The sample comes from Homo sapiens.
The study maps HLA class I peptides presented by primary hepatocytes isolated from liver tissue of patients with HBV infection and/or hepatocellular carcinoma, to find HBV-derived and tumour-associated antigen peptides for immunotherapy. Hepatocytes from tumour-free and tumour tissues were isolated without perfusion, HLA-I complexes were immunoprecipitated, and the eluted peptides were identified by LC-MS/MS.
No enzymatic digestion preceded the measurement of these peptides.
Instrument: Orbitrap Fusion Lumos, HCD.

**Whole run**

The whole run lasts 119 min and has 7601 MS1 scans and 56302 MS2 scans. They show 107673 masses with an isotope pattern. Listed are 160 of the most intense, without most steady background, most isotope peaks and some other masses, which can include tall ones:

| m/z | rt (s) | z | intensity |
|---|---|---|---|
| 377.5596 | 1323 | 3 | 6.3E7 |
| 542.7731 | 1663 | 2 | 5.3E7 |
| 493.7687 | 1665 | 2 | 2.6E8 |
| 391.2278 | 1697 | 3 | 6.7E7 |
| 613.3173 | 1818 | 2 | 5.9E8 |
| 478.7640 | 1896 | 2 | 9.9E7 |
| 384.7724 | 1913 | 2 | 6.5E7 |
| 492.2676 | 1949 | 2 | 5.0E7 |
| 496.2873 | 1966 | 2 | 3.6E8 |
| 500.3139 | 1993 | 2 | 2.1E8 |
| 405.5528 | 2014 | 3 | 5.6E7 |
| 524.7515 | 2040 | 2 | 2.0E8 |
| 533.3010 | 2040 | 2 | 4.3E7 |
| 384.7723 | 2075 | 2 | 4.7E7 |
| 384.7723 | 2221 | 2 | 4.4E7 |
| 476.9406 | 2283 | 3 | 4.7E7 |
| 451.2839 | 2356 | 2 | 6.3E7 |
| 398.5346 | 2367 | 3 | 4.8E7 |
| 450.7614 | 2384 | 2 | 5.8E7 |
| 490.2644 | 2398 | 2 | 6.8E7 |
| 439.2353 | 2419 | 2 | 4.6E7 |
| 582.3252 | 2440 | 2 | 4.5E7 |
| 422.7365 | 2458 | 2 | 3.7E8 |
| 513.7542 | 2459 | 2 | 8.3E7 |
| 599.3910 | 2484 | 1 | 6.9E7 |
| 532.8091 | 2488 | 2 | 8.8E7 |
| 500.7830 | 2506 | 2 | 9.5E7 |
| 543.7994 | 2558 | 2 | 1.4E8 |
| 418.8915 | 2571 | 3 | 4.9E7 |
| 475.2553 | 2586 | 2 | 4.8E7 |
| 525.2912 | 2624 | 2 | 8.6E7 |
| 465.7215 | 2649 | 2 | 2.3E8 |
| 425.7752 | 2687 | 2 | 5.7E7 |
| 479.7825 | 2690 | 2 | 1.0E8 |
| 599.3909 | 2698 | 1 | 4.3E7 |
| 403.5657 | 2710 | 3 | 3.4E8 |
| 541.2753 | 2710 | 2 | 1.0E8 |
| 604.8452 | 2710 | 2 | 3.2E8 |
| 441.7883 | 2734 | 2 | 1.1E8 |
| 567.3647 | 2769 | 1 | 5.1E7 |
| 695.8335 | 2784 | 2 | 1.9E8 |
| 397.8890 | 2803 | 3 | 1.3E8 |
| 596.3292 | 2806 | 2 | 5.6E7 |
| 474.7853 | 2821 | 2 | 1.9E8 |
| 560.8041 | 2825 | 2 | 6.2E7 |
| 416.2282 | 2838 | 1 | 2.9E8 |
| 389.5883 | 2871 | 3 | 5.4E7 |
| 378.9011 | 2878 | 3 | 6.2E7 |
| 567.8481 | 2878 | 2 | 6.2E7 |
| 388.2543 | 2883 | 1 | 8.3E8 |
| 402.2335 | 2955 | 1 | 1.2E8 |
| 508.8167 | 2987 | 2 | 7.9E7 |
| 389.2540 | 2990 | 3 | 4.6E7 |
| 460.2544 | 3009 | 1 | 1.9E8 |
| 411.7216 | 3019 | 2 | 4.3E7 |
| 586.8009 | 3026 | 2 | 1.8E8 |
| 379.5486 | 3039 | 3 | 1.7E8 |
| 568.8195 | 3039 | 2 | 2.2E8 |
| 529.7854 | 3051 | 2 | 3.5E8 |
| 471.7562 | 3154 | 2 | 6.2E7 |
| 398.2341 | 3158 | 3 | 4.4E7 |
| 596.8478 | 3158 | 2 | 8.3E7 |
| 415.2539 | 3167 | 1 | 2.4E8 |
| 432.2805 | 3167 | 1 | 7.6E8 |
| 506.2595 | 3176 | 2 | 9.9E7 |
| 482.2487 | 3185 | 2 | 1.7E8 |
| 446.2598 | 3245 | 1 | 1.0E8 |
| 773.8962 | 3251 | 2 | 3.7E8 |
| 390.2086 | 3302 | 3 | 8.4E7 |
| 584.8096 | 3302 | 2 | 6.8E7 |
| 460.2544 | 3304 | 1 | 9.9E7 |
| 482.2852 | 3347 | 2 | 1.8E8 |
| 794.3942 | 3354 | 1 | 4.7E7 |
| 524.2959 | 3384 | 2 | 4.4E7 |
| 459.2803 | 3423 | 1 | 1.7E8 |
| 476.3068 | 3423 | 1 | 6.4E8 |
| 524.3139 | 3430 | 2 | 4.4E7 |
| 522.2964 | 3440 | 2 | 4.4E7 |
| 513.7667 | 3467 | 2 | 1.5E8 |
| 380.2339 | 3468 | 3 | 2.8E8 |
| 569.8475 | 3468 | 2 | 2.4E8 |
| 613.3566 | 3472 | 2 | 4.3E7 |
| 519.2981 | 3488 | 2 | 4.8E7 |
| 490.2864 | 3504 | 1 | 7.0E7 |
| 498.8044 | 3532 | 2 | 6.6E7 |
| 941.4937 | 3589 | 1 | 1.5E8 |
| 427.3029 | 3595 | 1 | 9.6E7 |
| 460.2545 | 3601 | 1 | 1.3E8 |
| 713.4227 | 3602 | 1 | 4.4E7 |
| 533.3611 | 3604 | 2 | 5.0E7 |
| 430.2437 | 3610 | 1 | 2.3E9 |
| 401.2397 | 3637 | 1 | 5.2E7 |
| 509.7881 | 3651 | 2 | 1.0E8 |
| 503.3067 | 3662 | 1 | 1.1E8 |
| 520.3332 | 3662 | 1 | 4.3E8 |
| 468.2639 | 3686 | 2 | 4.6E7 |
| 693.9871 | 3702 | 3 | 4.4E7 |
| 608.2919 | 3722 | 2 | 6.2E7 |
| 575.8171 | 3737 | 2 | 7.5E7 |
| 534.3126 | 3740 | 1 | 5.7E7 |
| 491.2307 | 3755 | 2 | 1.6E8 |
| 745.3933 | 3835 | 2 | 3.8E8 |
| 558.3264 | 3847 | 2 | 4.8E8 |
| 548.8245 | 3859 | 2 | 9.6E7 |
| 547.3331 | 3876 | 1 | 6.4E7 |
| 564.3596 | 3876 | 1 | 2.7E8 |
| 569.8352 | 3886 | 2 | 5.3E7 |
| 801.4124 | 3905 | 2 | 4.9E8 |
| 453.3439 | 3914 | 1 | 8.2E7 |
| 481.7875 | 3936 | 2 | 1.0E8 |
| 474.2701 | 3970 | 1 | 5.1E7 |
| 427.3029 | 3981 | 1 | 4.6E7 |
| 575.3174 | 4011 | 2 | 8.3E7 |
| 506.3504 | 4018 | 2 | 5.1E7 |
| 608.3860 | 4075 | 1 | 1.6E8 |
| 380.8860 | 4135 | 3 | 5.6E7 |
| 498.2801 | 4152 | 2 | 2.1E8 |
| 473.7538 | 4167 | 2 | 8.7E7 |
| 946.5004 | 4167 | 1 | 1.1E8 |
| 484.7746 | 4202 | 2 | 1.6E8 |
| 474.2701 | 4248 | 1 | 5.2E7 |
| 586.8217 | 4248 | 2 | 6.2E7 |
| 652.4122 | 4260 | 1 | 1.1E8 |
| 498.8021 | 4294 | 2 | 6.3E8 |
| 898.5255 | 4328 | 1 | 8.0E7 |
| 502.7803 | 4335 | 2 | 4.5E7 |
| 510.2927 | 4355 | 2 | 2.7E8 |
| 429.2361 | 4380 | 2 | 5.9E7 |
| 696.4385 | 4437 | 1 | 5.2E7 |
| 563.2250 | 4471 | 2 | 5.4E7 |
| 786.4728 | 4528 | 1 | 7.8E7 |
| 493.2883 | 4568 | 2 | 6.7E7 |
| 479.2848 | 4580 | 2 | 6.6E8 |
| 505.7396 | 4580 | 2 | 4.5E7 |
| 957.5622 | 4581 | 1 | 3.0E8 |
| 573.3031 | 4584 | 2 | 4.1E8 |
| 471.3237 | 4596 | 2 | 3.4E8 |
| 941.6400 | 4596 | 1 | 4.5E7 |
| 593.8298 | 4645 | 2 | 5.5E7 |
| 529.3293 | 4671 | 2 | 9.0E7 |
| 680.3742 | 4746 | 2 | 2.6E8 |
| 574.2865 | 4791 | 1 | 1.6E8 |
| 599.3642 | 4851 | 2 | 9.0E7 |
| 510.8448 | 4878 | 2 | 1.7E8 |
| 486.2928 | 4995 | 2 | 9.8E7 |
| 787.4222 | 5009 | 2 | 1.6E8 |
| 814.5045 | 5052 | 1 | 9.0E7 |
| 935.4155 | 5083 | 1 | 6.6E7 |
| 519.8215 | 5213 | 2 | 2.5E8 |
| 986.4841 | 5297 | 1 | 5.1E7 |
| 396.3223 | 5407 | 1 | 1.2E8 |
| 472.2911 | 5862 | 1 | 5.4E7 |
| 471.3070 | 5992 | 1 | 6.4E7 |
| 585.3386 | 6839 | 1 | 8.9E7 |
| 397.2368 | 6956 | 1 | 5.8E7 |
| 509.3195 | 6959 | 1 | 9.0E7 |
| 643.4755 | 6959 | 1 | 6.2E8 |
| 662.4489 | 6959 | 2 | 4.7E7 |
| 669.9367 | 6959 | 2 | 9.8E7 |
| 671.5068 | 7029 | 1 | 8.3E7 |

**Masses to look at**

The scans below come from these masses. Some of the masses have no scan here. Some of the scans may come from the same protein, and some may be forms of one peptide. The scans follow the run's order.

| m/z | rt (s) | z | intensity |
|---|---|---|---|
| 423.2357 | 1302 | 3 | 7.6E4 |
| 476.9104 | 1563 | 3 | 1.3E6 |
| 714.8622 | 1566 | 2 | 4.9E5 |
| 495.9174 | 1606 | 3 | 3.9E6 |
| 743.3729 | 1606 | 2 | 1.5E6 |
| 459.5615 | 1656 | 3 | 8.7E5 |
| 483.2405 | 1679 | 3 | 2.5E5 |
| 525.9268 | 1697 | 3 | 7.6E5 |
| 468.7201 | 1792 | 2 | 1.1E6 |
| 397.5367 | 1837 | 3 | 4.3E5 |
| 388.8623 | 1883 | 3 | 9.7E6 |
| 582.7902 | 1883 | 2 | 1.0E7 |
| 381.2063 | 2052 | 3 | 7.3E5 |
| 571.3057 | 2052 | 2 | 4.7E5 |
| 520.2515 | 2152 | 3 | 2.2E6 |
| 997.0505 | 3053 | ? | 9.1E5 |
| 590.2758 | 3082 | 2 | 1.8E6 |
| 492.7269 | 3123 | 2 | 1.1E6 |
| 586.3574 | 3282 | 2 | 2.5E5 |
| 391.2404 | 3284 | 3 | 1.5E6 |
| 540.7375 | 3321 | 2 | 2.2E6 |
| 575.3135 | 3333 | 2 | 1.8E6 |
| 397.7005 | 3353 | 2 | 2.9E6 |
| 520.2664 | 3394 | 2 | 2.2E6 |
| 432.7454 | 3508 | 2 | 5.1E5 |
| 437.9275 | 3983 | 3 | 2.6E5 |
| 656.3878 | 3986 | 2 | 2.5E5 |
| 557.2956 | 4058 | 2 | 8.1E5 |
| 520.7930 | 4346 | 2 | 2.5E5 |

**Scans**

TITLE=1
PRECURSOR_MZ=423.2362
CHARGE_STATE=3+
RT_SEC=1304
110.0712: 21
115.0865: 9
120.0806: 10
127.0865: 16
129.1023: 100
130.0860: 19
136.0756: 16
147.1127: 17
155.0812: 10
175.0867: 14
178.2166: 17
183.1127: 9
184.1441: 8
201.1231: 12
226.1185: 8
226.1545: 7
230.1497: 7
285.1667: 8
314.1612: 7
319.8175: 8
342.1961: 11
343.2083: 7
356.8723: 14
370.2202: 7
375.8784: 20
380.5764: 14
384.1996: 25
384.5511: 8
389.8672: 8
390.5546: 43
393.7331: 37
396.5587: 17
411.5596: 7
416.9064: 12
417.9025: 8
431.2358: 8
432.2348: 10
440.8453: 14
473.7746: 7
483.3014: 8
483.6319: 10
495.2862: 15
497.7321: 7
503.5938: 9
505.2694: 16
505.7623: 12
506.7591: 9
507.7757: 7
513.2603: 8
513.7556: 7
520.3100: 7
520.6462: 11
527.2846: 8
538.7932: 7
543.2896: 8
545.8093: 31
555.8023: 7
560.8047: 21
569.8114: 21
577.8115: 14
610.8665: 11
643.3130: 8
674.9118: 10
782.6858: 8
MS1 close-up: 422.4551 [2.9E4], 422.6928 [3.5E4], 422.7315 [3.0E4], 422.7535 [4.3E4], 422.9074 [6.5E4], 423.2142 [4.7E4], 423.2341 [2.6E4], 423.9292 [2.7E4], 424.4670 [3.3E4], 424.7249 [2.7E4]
Peptide call: no reliable match

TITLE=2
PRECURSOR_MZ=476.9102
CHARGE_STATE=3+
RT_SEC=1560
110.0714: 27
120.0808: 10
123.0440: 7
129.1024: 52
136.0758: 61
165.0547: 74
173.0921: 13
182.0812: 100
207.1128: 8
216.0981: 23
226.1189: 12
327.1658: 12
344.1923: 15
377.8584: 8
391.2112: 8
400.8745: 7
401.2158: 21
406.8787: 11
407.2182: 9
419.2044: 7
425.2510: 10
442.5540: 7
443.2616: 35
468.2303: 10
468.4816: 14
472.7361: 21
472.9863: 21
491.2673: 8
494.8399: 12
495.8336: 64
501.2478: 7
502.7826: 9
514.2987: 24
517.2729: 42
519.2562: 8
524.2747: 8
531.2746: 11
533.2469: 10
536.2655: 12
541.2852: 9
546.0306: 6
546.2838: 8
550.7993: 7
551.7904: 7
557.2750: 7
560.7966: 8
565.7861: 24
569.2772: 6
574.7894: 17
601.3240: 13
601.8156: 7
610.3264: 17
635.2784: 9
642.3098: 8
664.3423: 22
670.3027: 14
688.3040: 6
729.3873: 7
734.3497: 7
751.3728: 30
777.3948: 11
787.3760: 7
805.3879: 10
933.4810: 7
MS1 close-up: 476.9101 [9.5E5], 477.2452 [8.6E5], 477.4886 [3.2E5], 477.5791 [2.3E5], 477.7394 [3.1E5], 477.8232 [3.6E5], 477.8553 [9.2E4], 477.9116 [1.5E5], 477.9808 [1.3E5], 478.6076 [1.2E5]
Peptide call: TNKVASQKGM[Oxidation]SVY
Assignment confidence: almost certain
Protein: Calponin-3 (CNN3, Q15417)
What each peak is:
182.0812 y1
664.3423 y12²⁺
216.0981 b2
344.1923 b3
443.2616 b4
514.2987 b5
729.3873 b7
531.2746 b10²⁺
574.7894 b11²⁺
327.1658 b3-NH3
425.2510 b4-H2O
565.7861 b11-H2O²⁺
401.2158 int. SQKG
136.0758 imm. Y

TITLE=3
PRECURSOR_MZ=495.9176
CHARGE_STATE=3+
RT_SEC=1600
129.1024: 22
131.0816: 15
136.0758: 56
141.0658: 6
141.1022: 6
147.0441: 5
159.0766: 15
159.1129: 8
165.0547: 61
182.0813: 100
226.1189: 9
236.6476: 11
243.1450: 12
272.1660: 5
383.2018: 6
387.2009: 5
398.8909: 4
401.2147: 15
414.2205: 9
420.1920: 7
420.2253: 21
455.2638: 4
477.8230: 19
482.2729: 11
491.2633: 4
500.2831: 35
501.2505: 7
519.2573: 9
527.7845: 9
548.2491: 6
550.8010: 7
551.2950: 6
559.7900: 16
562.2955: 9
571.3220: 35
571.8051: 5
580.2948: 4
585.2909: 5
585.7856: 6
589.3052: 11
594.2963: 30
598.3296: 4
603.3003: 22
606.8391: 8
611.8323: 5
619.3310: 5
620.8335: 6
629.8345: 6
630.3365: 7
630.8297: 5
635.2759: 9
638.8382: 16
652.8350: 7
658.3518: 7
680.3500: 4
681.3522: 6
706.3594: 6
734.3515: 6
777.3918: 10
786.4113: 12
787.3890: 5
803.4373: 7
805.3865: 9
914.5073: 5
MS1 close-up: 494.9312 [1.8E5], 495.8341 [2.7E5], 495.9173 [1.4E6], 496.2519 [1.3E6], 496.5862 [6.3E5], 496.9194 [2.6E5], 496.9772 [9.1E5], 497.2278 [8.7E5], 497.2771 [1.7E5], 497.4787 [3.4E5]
Relative to scan 2, the neutral mass is about 57.02 Da heavier. The peaks in common include that scan's y1. Moved by the same mass, divided by the ion's charge: that scan's b3 to 401.2147 (b4 here), b4 to 500.2831 (b5 here), b5 to 571.3220 (b6 here), b7 to 786.4113 (b8 here), b10²⁺ to 559.7900 (b11²⁺ here).
Peptide call: GTNKVASQKGM[Oxidation]SVY
Assignment confidence: almost certain
Protein: Calponin-3 (CNN3, Q15417)
What each peak is:
182.0813 y1
159.0766 b2
401.2147 b4
500.2831 b5
571.3220 b6
658.3518 b7
786.4113 b8
914.5073 b9
559.7900 b11²⁺
603.3003 b12²⁺
652.8350 b13²⁺
141.0658 b2-H2O
383.2018 b4-H2O
482.2729 b5-H2O
594.2963 b12-H2O²⁺
131.0816 a2
243.1450 int. NK
420.1920 int. KGM[Oxidation]S
136.0758 imm. Y

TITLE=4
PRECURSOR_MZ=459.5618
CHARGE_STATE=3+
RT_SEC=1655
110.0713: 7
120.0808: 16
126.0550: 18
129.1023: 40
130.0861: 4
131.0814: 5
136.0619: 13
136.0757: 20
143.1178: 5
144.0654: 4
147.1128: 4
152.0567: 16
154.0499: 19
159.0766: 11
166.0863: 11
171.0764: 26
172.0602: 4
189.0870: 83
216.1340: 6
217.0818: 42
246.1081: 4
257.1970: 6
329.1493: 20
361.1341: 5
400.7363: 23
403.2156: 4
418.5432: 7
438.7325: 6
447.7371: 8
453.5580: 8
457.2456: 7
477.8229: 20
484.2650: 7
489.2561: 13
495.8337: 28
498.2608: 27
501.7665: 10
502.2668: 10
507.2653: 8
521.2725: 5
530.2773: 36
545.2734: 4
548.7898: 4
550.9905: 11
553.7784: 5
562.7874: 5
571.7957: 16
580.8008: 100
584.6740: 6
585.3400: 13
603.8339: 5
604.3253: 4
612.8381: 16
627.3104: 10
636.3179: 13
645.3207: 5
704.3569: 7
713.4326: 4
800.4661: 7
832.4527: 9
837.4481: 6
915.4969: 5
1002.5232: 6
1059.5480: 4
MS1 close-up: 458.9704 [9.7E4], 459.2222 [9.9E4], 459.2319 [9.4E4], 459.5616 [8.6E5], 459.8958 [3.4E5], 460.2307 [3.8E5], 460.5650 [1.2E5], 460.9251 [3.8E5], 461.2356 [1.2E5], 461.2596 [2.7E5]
Peptide call: SETGSDSKKKYF
Assignment confidence: almost certain
Protein: Protocadherin-1 (PCDH1, Q08174)
What each peak is:
166.0863 y1
329.1493 y2
457.2456 y3
585.3400 y4
713.4326 y5
800.4661 y6
400.7363 y6²⁺
915.4969 y7
1002.5232 y8
501.7665 y8²⁺
1059.5480 y9
530.2773 y9²⁺
580.8008 y10²⁺
645.3207 y11²⁺
217.0818 b2
521.2725 y9-H2O²⁺
571.7957 y10-H2O²⁺
636.3179 y11-H2O²⁺
189.0870 a2
453.5580 prec-H2O³⁺
131.0814 int. TG-CO
159.0766 int. TG
216.1340 int. SK
246.1081 int. TGS
257.1970 int. KK
361.1341 int. TGSD
120.0808 imm. F
136.0757 imm. Y
502.2668 y8²⁺+i

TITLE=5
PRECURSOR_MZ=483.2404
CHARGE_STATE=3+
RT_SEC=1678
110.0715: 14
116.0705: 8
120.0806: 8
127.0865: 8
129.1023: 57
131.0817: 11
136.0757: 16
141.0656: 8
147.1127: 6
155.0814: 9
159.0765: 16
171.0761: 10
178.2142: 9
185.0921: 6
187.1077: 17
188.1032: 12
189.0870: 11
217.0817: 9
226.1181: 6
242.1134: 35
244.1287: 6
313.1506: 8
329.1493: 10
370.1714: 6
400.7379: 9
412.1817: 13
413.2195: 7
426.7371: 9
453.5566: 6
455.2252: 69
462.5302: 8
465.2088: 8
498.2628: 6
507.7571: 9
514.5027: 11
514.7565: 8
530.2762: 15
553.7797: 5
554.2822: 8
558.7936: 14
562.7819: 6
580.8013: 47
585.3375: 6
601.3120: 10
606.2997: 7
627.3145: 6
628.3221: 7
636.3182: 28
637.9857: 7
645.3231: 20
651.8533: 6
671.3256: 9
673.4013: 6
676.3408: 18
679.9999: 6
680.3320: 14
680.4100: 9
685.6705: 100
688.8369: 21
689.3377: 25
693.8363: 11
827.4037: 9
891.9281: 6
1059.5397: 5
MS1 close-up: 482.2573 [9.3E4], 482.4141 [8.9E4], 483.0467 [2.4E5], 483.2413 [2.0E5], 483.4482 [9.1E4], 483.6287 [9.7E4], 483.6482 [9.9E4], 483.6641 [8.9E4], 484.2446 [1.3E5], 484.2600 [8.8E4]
Against scan 4, this peptide measures about 71.04 Da heavier. Recurring here: that scan's y2, y4, y6²⁺, y9, y9²⁺, y10²⁺ and y11²⁺.
Peptide call: ASETGSDSKKKYF
Assignment confidence: almost certain
Protein: Protocadherin-1 (PCDH1, Q08174)
What each peak is:
329.1493 y2
585.3375 y4
400.7379 y6²⁺
1059.5397 y9
530.2762 y9²⁺
580.8013 y10²⁺
645.3231 y11²⁺
688.8369 y12²⁺
159.0765 b2
636.3182 y11-H2O²⁺
680.3320 y12-NH3²⁺
141.0656 b2-H2O
131.0817 a2
120.0806 imm. F
136.0757 imm. Y
689.3377 y12²⁺+i

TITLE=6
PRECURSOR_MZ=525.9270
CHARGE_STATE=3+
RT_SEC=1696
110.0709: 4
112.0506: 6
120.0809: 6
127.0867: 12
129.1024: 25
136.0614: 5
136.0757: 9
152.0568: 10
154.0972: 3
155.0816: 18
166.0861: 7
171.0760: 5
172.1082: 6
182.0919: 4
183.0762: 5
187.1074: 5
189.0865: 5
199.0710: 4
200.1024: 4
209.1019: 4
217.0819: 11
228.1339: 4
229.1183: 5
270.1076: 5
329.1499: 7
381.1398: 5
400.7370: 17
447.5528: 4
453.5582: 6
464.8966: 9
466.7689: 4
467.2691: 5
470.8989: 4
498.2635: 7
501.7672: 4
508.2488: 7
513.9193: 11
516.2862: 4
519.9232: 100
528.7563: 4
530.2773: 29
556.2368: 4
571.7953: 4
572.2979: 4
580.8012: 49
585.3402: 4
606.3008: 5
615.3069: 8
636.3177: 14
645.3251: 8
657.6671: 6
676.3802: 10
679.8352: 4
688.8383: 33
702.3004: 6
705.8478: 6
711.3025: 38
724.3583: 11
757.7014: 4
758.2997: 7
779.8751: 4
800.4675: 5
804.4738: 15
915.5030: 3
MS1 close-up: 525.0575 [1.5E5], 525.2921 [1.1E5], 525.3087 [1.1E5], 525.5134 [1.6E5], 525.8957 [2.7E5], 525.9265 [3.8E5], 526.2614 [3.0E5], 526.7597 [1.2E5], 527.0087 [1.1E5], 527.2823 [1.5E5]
Relative to scan 5, the neutral mass is about 128.06 Da heavier. Shared peaks include that scan's y2, y4, y6²⁺, y9²⁺, y10²⁺, y11²⁺ and y12²⁺.
Peptide call: QASETGSDSKKKYF
Assignment confidence: almost certain
Protein: Protocadherin-1 (PCDH1, Q08174)
What each peak is:
166.0861 y1
329.1499 y2
585.3402 y4
800.4675 y6
400.7370 y6²⁺
915.5030 y7
501.7672 y8²⁺
530.2773 y9²⁺
580.8012 y10²⁺
645.3251 y11²⁺
688.8383 y12²⁺
724.3583 y13²⁺
200.1024 b2
705.8478 b13²⁺
571.7953 y10-H2O²⁺
636.3177 y11-H2O²⁺
679.8352 y12-H2O²⁺
182.0919 b2-H2O
183.0762 b2-NH3
270.1076 b3-NH3
556.2368 b6-H2O
758.2997 b8-H2O
615.3069 b12-H2O²⁺
172.1082 a2
519.9232 prec-H2O³⁺
189.0865 int. SE-CO
199.0710 int. SE-H2O
217.0819 int. SE
120.0809 imm. F
136.0757 imm. Y
572.2979 y10-H2O²⁺+i

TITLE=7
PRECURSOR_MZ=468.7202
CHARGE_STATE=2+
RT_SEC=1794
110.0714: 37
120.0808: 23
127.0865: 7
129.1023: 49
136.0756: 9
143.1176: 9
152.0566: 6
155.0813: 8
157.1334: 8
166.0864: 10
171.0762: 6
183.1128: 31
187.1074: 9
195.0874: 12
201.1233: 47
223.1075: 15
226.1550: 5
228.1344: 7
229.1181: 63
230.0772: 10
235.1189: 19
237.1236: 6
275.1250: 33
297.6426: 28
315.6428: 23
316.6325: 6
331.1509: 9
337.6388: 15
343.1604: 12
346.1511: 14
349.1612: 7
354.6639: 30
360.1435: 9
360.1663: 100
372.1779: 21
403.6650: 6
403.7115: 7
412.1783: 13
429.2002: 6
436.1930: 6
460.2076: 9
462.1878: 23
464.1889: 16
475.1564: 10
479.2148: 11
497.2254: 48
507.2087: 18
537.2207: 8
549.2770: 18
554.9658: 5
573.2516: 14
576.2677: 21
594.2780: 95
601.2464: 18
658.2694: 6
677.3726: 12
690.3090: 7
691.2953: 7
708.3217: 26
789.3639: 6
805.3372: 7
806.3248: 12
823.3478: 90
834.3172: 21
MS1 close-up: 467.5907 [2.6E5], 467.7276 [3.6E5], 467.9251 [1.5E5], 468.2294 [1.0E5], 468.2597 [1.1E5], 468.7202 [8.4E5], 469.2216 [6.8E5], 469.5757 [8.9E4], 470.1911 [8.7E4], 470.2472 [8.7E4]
Peptide call: LDNPHHGF
Assignment confidence: almost certain
Protein: Torsin-2A (TOR2A, Q5JU69)
What each peak is:
166.0864 y1
223.1075 y2
360.1663 y3
497.2254 y4
594.2780 y5
297.6426 y5²⁺
708.3217 y6
354.6639 y6²⁺
823.3478 y7
412.1783 y7²⁺
229.1181 b2
343.1604 b3
479.2148 y4-H2O
691.2953 y6-NH3
346.1511 y6-NH3²⁺
805.3372 y7-H2O
806.3248 y7-NH3
403.6650 y7-NH3²⁺
201.1233 a2
460.2076 prec-NH3²⁺
195.0874 int. HG
230.0772 int. DN
235.1189 int. PH
275.1250 int. HH
349.1612 int. NPH
372.1779 int. PHH
429.2002 int. PHHG
464.1889 int. DNPH
110.0714 imm. H
120.0808 imm. F

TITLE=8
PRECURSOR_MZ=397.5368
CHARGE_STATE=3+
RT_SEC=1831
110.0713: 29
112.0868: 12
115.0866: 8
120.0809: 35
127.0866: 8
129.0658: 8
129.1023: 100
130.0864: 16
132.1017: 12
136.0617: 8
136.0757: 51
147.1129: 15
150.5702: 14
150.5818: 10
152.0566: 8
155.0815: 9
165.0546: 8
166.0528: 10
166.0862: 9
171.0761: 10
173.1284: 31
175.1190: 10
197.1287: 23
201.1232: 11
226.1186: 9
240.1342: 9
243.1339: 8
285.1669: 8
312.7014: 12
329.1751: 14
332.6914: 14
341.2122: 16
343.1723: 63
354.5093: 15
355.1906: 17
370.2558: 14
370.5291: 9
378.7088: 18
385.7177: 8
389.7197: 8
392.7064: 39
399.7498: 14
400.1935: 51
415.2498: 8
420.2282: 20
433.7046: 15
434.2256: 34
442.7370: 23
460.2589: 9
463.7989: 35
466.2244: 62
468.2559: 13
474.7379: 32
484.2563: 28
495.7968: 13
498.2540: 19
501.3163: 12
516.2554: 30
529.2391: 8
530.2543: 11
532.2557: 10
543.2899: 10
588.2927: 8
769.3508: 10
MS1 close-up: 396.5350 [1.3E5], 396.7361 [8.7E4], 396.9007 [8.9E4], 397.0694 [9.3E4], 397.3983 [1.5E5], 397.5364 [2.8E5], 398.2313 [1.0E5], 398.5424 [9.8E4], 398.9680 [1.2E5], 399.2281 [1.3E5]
Peptide call: RQDERVM[Oxidation]QL
Assignment confidence: almost certain
Protein: Serine/threonine-protein kinase mTOR (MTOR, P42345)
What each peak is:
132.1017 y1
285.1669 b2
400.1935 b3
529.2391 b4
343.1723 b5²⁺
392.7064 b6²⁺
466.2244 b7²⁺
530.2543 b8²⁺
243.1339 y2-NH3
532.2557 int. ERVM[Oxidation]
112.0868 imm. R-NH3

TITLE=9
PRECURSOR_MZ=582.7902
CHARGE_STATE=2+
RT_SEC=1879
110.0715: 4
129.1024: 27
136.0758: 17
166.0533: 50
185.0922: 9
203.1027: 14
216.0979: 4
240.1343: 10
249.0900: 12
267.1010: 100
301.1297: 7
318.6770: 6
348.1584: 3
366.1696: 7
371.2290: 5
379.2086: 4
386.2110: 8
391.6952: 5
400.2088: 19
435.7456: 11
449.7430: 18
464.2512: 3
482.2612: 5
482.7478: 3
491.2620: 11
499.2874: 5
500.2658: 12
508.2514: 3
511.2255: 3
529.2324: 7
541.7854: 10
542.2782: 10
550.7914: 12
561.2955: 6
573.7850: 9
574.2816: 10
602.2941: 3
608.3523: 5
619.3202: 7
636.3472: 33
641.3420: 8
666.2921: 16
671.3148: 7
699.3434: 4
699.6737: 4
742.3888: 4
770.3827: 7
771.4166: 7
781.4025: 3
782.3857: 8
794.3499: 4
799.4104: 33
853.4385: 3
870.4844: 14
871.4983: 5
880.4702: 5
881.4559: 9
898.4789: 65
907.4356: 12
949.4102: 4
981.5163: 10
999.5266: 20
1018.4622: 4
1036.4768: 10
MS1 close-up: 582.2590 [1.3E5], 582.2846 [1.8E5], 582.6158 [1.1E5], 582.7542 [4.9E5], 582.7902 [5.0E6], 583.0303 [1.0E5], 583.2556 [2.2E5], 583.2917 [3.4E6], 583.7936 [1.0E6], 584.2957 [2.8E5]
Peptide call: KELQHYVTM[Oxidation]
Assignment confidence: almost certain
Protein: Serine/threonine-protein kinase mTOR (MTOR, P42345)
What each peak is:
166.0533 y1
267.1010 y2
366.1696 y3
529.2324 y4
666.2921 y5
794.3499 y6
907.4356 y7
1036.4768 y8
371.2290 b3
499.2874 b4
636.3472 b5
318.6770 b5²⁺
799.4104 b6
400.2088 b6²⁺
898.4789 b7
449.7430 b7²⁺
999.5266 b8
500.2658 b8²⁺
203.1027 y2-CH4SO
249.0900 y2-H2O
348.1584 y3-H2O
511.2255 y4-H2O
602.2941 y5-CH4SO
1018.4622 y8-H2O
240.1343 b2-H2O
482.2612 b4-NH3
619.3202 b5-NH3
781.4025 b6-H2O
782.3857 b6-NH3
391.6952 b6-NH3²⁺
880.4702 b7-H2O
881.4559 b7-NH3
981.5163 b8-H2O
491.2620 b8-H2O²⁺
608.3523 a5
771.4166 a6
870.4844 a7
550.7914 prec-CH4SO²⁺
573.7850 prec-H2O²⁺
574.2816 prec-NH3²⁺
301.1297 int. HY
379.2086 int. LQH
508.2514 int. ELQH
110.0715 imm. H
136.0758 imm. Y

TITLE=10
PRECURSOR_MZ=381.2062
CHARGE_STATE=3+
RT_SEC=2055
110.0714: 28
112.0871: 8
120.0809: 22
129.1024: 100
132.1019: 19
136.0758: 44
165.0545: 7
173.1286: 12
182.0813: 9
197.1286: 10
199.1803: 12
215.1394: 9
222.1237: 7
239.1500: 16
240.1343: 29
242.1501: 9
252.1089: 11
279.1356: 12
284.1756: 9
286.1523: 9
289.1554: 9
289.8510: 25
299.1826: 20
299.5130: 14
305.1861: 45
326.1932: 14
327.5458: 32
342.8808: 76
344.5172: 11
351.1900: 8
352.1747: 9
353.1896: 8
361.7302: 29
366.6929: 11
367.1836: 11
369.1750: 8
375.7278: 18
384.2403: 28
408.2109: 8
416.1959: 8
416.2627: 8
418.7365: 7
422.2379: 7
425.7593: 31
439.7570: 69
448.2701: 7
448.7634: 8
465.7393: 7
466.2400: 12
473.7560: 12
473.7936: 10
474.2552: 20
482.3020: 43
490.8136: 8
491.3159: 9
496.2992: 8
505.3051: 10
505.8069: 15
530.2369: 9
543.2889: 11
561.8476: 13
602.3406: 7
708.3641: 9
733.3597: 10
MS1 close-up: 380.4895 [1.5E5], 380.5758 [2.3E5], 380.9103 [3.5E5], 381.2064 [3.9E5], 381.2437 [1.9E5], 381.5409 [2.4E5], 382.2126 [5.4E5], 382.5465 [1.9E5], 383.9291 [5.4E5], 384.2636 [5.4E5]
Peptide call: LQKELNHM[Oxidation]L
Assignment confidence: highly likely
Protein: Protein S100-A16 (S100A16, Q96FQ6)
What each peak is:
132.1019 y1
279.1356 y2
416.1959 y3
530.2369 y4
242.1501 b2
215.1394 y2-CH4SO
466.2400 y4-CH4SO
708.3641 y6-CH4SO
110.0714 imm. H

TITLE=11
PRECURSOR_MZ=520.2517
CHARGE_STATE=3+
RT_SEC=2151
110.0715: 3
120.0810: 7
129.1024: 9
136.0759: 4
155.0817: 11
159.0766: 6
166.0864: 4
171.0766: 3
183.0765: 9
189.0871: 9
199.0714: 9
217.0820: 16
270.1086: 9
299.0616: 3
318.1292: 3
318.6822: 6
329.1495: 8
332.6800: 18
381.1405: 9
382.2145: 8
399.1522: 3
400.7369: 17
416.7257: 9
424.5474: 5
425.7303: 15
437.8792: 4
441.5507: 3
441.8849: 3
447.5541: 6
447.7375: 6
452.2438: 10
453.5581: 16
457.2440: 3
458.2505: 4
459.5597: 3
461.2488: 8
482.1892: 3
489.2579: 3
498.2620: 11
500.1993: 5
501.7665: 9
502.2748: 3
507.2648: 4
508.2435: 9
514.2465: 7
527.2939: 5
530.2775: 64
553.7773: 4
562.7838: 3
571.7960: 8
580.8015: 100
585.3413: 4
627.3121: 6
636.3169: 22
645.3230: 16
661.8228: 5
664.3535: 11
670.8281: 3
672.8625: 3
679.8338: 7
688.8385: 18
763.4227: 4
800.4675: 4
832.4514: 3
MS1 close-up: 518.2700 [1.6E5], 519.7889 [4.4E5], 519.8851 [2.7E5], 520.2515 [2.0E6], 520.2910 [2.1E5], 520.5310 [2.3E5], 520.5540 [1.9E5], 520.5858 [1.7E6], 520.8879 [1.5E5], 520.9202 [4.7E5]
Relative to scan 6, this peptide measures about 17.03 Da lighter. Recurring here: that scan's y4, y6, y6²⁺, y8²⁺, y9²⁺, y10²⁺, y11²⁺ and y12²⁺. Shifted by that mass: scan 6's b2 to 183.0765.
Peptide call: [Gln->pyro-Glu]-QASETGSDSKKKYF
Assignment confidence: almost certain
Protein: Protocadherin-1 (PCDH1, Q08174)
What each peak is:
166.0864 y1
329.1495 y2
457.2440 y3
585.3413 y4
800.4675 y6
400.7369 y6²⁺
458.2505 y7²⁺
501.7665 y8²⁺
530.2775 y9²⁺
580.8015 y10²⁺
645.3230 y11²⁺
688.8385 y12²⁺
459.5597 y12³⁺
183.0765 b2
270.1086 b3
399.1522 b4
500.1993 b5
571.7960 y10-H2O²⁺
636.3169 y11-H2O²⁺
679.8338 y12-H2O²⁺
381.1405 b4-H2O
482.1892 b5-H2O
155.0817 a2
514.2465 prec-H2O³⁺
159.0766 int. AS
189.0871 int. SE-CO
199.0714 int. SE-H2O
217.0820 int. SE
318.1292 int. SET
120.0810 imm. F
136.0759 imm. Y

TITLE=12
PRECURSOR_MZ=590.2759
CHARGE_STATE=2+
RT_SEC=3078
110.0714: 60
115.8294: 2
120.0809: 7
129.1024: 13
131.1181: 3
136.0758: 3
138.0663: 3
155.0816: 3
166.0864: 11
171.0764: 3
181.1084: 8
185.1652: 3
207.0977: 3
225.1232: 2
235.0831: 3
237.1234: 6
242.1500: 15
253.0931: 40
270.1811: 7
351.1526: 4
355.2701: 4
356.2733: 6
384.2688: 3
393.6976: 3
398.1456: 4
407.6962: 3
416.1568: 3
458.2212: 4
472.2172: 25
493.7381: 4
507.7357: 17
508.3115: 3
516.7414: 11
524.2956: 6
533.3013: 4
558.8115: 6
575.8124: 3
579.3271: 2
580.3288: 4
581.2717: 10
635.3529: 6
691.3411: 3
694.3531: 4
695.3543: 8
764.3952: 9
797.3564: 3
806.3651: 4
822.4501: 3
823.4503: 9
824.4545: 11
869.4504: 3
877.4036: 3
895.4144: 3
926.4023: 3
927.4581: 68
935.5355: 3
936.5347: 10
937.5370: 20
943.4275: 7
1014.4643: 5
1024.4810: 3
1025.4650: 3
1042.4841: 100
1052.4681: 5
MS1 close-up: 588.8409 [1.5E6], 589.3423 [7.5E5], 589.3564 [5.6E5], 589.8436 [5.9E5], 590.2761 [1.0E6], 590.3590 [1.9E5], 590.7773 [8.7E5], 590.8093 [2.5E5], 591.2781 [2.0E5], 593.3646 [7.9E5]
Peptide call: HDYERLEAF
Assignment confidence: almost certain
Protein: Dedicator of cytokinesis protein 4 (DOCK4, Q8N1I0) (or a close relative)
What each peak is:
166.0864 y1
237.1234 y2
635.3529 y5
764.3952 y6
927.4581 y7
1042.4841 y8
253.0931 b2
416.1568 b3
351.1526 b5²⁺
407.6962 b6²⁺
943.4275 b7
472.2172 b7²⁺
1014.4643 b8
507.7357 b8²⁺
1024.4810 y8-H2O
1025.4650 y8-NH3
235.0831 b2-H2O
398.1456 b3-H2O
797.3564 b6-NH3
926.4023 b7-NH3
581.2717 prec-H2O²⁺
110.0714 imm. H
120.0809 imm. F
136.0758 imm. Y

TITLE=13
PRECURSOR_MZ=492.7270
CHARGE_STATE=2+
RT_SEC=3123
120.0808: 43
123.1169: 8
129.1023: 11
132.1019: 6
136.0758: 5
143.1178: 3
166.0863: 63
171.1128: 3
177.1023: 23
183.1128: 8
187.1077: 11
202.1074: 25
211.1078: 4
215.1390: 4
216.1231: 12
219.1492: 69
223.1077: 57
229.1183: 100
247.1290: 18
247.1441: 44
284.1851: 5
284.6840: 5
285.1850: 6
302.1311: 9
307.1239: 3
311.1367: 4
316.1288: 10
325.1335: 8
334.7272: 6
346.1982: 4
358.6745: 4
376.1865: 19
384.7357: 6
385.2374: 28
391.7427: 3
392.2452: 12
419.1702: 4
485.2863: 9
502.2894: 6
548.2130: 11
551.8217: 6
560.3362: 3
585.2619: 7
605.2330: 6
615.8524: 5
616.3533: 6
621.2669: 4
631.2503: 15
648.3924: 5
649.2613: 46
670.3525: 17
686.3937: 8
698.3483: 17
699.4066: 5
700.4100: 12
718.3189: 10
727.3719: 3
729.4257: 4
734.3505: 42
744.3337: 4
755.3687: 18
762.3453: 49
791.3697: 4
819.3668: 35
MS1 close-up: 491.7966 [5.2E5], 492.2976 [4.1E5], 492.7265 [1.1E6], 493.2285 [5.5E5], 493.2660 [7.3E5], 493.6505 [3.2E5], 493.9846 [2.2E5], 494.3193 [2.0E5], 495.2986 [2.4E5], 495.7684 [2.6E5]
Peptide call: RDM[Oxidation]ETIGF
Assignment confidence: almost certain
Protein: Calpain-1 catalytic subunit (CAPN1, P07384)
What each peak is:
166.0863 y1
223.1077 y2
419.1702 b3
548.2130 b4
649.2613 b5
325.1335 b5²⁺
762.3453 b6
819.3668 b7
585.2619 b5-CH4SO
631.2503 b5-H2O
316.1288 b5-H2O²⁺
698.3483 b6-CH4SO
744.3337 b6-H2O
755.3687 b7-CH4SO
621.2669 a5
734.3505 a6
791.3697 a7
120.0808 imm. F

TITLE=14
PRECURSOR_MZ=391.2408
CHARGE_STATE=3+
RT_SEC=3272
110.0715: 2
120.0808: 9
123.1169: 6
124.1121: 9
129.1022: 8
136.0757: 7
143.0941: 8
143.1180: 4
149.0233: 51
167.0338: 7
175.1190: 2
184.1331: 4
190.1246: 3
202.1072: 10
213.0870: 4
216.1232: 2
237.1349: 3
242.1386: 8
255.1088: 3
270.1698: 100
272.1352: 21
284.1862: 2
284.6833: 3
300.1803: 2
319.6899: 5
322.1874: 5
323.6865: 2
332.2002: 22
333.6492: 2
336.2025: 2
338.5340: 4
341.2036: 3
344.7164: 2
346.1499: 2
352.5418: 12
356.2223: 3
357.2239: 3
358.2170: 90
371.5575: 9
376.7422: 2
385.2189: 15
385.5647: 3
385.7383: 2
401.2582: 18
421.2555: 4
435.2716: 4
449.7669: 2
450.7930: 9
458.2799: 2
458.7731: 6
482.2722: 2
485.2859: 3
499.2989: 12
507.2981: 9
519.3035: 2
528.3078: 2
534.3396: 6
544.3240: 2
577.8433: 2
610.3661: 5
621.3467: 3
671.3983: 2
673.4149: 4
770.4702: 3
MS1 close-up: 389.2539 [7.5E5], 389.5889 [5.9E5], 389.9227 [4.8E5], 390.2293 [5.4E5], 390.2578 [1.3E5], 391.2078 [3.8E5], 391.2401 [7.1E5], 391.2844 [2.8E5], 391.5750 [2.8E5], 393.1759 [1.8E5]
Peptide call: RDLPRIFRV
Assignment confidence: almost certain
Protein: Serine/threonine-protein kinase MRCK gamma (CDC42BPG, Q6DT37)
What each peak is:
421.2555 y3
534.3396 y4
450.7930 y7²⁺
272.1352 b2
385.2189 b3
482.2722 b4
319.6899 b5²⁺
449.7669 b7²⁺
673.4149 y5-NH3
770.4702 y6-NH3
385.7383 y6-NH3²⁺
499.2989 y8-H2O²⁺
255.1088 b2-NH3
621.3467 b5-NH3
519.3035 b8-NH3²⁺
357.2239 a3
385.5647 prec-NH3³⁺
120.0808 imm. F

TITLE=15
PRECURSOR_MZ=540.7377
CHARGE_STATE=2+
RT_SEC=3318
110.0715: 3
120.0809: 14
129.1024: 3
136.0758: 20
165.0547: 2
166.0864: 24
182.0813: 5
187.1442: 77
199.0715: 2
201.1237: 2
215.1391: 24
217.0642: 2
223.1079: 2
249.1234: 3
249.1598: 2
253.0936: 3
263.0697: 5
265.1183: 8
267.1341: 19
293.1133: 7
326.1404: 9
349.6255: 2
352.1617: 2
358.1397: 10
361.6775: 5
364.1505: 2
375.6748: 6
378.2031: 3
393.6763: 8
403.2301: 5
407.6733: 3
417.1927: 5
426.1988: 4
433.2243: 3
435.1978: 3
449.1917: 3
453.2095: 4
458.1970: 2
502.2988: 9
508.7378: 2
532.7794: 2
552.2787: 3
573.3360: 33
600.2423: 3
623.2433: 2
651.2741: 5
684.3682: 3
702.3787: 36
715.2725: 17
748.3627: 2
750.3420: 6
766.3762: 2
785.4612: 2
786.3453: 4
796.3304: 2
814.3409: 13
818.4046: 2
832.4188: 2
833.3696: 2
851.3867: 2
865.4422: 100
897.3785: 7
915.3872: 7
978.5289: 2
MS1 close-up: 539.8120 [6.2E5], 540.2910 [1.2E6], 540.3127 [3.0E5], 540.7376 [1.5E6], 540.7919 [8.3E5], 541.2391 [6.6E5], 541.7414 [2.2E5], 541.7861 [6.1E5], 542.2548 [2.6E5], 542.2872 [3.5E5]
Peptide call: M[Oxidation]DSIHDVTF
Assignment confidence: almost certain
Protein: Inhibitor of Bruton tyrosine kinase (IBTK, Q9P2D0)
What each peak is:
166.0864 y1
267.1341 y2
818.4046 y7
263.0697 b2
600.2423 b5
715.2725 b6
358.1397 b6²⁺
814.3409 b7
407.6733 b7²⁺
915.3872 b8
458.1970 b8²⁺
249.1234 y2-H2O
199.0715 b2-CH4SO
651.2741 b6-CH4SO
750.3420 b7-CH4SO
796.3304 b7-H2O
851.3867 b8-CH4SO
897.3785 b8-H2O
449.1917 b8-H2O²⁺
786.3453 a7
508.7378 prec-CH4SO²⁺
352.1617 int. HDV
453.2095 int. DSIH
110.0715 imm. H
120.0809 imm. F

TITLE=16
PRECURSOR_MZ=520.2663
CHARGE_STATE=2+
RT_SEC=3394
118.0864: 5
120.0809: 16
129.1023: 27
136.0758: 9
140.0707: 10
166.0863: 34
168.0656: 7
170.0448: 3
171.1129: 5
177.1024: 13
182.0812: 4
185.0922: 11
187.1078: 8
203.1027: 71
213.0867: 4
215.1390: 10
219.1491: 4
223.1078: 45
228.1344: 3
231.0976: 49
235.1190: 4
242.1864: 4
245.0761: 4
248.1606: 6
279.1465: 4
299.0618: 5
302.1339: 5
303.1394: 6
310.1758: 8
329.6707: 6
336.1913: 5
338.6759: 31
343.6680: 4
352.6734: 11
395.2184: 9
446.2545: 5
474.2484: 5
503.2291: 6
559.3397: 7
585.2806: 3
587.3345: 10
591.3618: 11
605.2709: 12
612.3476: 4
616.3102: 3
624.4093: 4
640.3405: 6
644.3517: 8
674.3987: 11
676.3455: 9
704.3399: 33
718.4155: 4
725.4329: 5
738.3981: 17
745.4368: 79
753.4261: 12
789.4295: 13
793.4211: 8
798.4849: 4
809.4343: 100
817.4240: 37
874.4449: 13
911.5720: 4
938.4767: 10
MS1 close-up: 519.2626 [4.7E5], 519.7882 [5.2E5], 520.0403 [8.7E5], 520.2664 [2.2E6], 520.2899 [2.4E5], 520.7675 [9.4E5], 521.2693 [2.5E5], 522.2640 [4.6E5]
Peptide call: TEAM[Oxidation]RVIGF
Assignment confidence: almost certain
Protein: Unconventional myosin-Ig (MYO1G, B0I1T2)
What each peak is:
166.0863 y1
223.1078 y2
336.1913 y3
591.3618 y5
738.3981 y6
809.4343 y7
938.4767 y8
231.0976 b2
302.1339 b3
605.2709 b5
303.1394 b5²⁺
704.3399 b6
352.6734 b6²⁺
817.4240 b7
874.4449 b8
674.3987 y6-CH4SO
745.4368 y7-CH4SO
213.0867 b2-H2O
640.3405 b6-CH4SO
343.6680 b6-H2O²⁺
753.4261 b7-CH4SO
203.1027 a2
676.3455 a6
789.4295 a7
171.1129 int. IG
474.2484 int. AM[Oxidation]RV
120.0809 imm. F

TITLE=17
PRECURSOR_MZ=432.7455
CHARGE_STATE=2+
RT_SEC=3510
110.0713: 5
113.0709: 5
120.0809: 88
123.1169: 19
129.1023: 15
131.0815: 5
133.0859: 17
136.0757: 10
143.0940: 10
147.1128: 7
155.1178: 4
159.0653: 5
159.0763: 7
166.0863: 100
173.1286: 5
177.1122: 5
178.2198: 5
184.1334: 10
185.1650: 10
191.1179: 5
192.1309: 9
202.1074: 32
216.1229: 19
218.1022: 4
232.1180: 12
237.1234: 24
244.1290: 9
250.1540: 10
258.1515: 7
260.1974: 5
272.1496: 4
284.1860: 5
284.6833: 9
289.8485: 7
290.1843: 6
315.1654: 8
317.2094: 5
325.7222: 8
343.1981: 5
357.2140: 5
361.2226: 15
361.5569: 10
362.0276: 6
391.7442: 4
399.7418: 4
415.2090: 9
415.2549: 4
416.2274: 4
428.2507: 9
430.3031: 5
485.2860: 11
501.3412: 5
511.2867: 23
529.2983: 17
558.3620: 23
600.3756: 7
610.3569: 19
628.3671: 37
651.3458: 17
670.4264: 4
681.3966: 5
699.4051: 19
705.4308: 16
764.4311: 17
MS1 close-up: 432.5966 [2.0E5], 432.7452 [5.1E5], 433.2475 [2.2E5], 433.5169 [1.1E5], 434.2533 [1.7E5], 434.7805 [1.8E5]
Peptide call: KDLATVAF
Assignment confidence: highly likely
Protein: C-terminal-binding protein 2 (CTBP2, P56545)
What each peak is:
166.0863 y1
237.1234 y2
244.1290 b2
357.2140 b3
428.2507 b4
529.2983 b5
628.3671 b6
699.4051 b7
511.2867 b5-H2O
610.3569 b6-H2O
681.3966 b7-H2O
600.3756 a6
343.1981 int. ATVA
120.0809 imm. F

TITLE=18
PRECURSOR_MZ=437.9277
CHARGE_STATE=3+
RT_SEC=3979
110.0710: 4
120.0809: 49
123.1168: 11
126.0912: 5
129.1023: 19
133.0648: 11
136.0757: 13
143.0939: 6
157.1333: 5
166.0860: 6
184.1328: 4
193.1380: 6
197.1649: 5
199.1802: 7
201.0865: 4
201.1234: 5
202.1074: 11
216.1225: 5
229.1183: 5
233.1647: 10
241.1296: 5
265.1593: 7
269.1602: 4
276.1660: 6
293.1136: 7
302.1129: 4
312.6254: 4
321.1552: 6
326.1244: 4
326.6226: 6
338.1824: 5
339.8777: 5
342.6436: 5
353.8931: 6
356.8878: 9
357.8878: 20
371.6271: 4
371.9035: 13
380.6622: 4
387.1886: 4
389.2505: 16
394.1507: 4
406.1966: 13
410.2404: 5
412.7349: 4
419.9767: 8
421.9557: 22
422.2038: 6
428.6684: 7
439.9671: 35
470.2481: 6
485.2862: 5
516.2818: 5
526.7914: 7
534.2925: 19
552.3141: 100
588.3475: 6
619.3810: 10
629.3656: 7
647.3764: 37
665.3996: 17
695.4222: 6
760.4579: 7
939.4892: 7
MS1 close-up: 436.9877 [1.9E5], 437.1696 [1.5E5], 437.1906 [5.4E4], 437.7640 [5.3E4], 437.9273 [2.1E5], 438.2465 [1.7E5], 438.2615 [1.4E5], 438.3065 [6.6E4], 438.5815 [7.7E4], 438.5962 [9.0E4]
Peptide call: KLYELIITRY
Assignment confidence: highly likely
Protein: Calpain-1 catalytic subunit (CAPN1, P07384)
What each peak is:
338.1824 y2
552.3141 y4
665.3996 y5
534.2925 b4
647.3764 b5
760.4579 b6
321.1552 y2-NH3
422.2038 y3-NH3
526.7914 y8-H2O²⁺
516.2818 b4-H2O
629.3656 b5-H2O
619.3810 a5
406.1966 int. LYE
136.0757 imm. Y

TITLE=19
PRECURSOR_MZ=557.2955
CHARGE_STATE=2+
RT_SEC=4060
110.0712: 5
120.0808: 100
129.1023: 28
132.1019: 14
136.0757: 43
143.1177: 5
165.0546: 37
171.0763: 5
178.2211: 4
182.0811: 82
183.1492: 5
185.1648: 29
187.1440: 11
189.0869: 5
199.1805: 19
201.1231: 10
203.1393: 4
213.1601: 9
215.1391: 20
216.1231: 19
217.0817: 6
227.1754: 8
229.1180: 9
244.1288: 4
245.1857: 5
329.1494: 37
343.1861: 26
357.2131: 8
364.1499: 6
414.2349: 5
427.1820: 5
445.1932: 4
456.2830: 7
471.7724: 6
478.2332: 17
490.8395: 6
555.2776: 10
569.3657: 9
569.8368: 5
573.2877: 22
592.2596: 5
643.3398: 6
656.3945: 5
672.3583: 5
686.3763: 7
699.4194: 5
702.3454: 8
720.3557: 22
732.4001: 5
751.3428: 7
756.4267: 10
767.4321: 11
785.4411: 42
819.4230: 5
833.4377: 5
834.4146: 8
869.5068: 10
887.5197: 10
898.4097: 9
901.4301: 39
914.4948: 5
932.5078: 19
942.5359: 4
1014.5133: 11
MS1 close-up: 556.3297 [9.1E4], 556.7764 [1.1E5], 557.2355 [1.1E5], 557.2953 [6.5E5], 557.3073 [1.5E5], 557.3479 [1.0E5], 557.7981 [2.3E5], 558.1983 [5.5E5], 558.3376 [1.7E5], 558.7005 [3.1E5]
Peptide call: VLKDLSEFY
Assignment confidence: almost certain
Protein: Inhibitor of Bruton tyrosine kinase (IBTK, Q9P2D0)
What each peak is:
182.0811 y1
329.1494 y2
901.4301 y7
1014.5133 y8
213.1601 b2
456.2830 b4
569.3657 b5
656.3945 b6
785.4411 b7
932.5078 b8
767.4321 b7-H2O
914.4948 b8-H2O
185.1648 a2
189.0869 int. SE-CO
201.1231 int. LS
217.0817 int. SE
229.1180 int. DL
244.1288 int. KD
357.2131 int. LKD
364.1499 int. SEF
445.1932 int. DLSE
120.0808 imm. F
136.0757 imm. Y

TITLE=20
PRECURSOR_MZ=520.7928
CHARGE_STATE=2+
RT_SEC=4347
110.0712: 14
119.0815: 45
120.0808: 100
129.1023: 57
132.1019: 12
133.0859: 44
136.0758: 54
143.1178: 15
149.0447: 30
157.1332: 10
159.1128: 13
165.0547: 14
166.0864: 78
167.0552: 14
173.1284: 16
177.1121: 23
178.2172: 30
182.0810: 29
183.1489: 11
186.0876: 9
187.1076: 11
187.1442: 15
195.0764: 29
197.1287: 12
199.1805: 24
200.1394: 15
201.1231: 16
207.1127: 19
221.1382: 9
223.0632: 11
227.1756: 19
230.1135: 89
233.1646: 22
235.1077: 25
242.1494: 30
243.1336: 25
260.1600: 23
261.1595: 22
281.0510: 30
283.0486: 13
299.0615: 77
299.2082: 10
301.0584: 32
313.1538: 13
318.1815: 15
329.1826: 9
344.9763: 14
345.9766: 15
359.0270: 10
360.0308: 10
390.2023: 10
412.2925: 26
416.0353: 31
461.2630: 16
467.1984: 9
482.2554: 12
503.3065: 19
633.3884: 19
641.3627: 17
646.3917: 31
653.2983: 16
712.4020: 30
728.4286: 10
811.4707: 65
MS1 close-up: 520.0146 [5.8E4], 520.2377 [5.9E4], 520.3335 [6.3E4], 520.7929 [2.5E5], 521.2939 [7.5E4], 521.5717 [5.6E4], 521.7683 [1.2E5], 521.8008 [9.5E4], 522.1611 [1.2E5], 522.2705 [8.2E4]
Peptide call: TQVAKISFF
Assignment confidence: almost certain
Protein: Solute carrier family 35 member F5 (SLC35F5, Q8WV83)
What each peak is:
166.0864 y1
313.1538 y2
641.3627 y5
712.4020 y6
811.4707 y7
230.1135 b2
329.1826 b3
728.4286 b7
461.2630 y8-H2O²⁺
299.2082 int. VAK
412.2925 int. VAKI
120.0808 imm. F

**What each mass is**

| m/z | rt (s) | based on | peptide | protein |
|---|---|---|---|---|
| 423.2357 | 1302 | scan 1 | no label | - |
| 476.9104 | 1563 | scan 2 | TNKVASQKGM[Oxidation]SVY | CNN3 |
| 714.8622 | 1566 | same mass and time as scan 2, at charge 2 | TNKVASQKGM[Oxidation]SVY | CNN3 |
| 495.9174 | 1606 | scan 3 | GTNKVASQKGM[Oxidation]SVY | CNN3 |
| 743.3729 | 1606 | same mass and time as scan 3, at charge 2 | GTNKVASQKGM[Oxidation]SVY | CNN3 |
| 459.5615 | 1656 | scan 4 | SETGSDSKKKYF | PCDH1 |
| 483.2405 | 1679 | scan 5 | ASETGSDSKKKYF | PCDH1 |
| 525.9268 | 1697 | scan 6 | QASETGSDSKKKYF | PCDH1 |
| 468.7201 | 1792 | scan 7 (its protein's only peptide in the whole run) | LDNPHHGF | TOR2A (rests on one peptide) |
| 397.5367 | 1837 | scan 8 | RQDERVM[Oxidation]QL | MTOR |
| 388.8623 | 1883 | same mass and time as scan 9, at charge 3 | KELQHYVTM[Oxidation] | MTOR |
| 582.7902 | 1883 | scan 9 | KELQHYVTM[Oxidation] | MTOR |
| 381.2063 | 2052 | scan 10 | LQKELNHM[Oxidation]L | S100A16 |
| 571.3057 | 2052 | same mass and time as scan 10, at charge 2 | LQKELNHM[Oxidation]L | S100A16 |
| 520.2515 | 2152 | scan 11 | [Gln->pyro-Glu]-QASETGSDSKKKYF | PCDH1 |
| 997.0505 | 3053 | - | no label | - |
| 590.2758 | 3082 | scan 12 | HDYERLEAF | DOCK4 (or a close relative) |
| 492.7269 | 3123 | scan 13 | RDM[Oxidation]ETIGF | CAPN1 |
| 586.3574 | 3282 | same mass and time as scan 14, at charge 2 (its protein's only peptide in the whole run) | RDLPRIFRV | CDC42BPG (rests on one peptide) |
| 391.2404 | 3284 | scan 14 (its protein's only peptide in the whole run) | RDLPRIFRV | CDC42BPG (rests on one peptide) |
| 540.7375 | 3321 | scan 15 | M[Oxidation]DSIHDVTF | IBTK |
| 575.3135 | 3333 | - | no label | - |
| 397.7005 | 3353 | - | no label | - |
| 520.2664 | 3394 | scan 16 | TEAM[Oxidation]RVIGF | MYO1G |
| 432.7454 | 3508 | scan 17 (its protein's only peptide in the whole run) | KDLATVAF | CTBP2 (rests on one peptide) |
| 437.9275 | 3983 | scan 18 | KLYELIITRY | CAPN1 |
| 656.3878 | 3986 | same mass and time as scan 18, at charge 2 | KLYELIITRY | CAPN1 |
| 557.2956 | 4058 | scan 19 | VLKDLSEFY | IBTK |
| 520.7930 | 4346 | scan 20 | TQVAKISFF | SLC35F5 |

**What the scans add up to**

- Scans 2 and 3: 2 peptides of Calponin-3 (CNN3, Q15417). These scans cover residues 248-261 of its 329 residues.
- Scans 4, 5, 6 and 11: 3 peptides of Protocadherin-1 (PCDH1, Q08174). These scans cover residues 444-457 of its 1060 residues.
- Scans 8 and 9: 2 peptides of Serine/threonine-protein kinase mTOR (MTOR, P42345). These scans cover residues 42-50 and 2193-2201 of its 2549 residues.
- Scans 13 and 18: 2 peptides of Calpain-1 catalytic subunit (CAPN1, P07384). These scans cover residues 436-443 and 654-663 of its 714 residues.
- Scans 15 and 19: 2 peptides of Inhibitor of Bruton tyrosine kinase (IBTK, Q9P2D0). These scans cover residues 560-568 and 919-927 of its 1353 residues.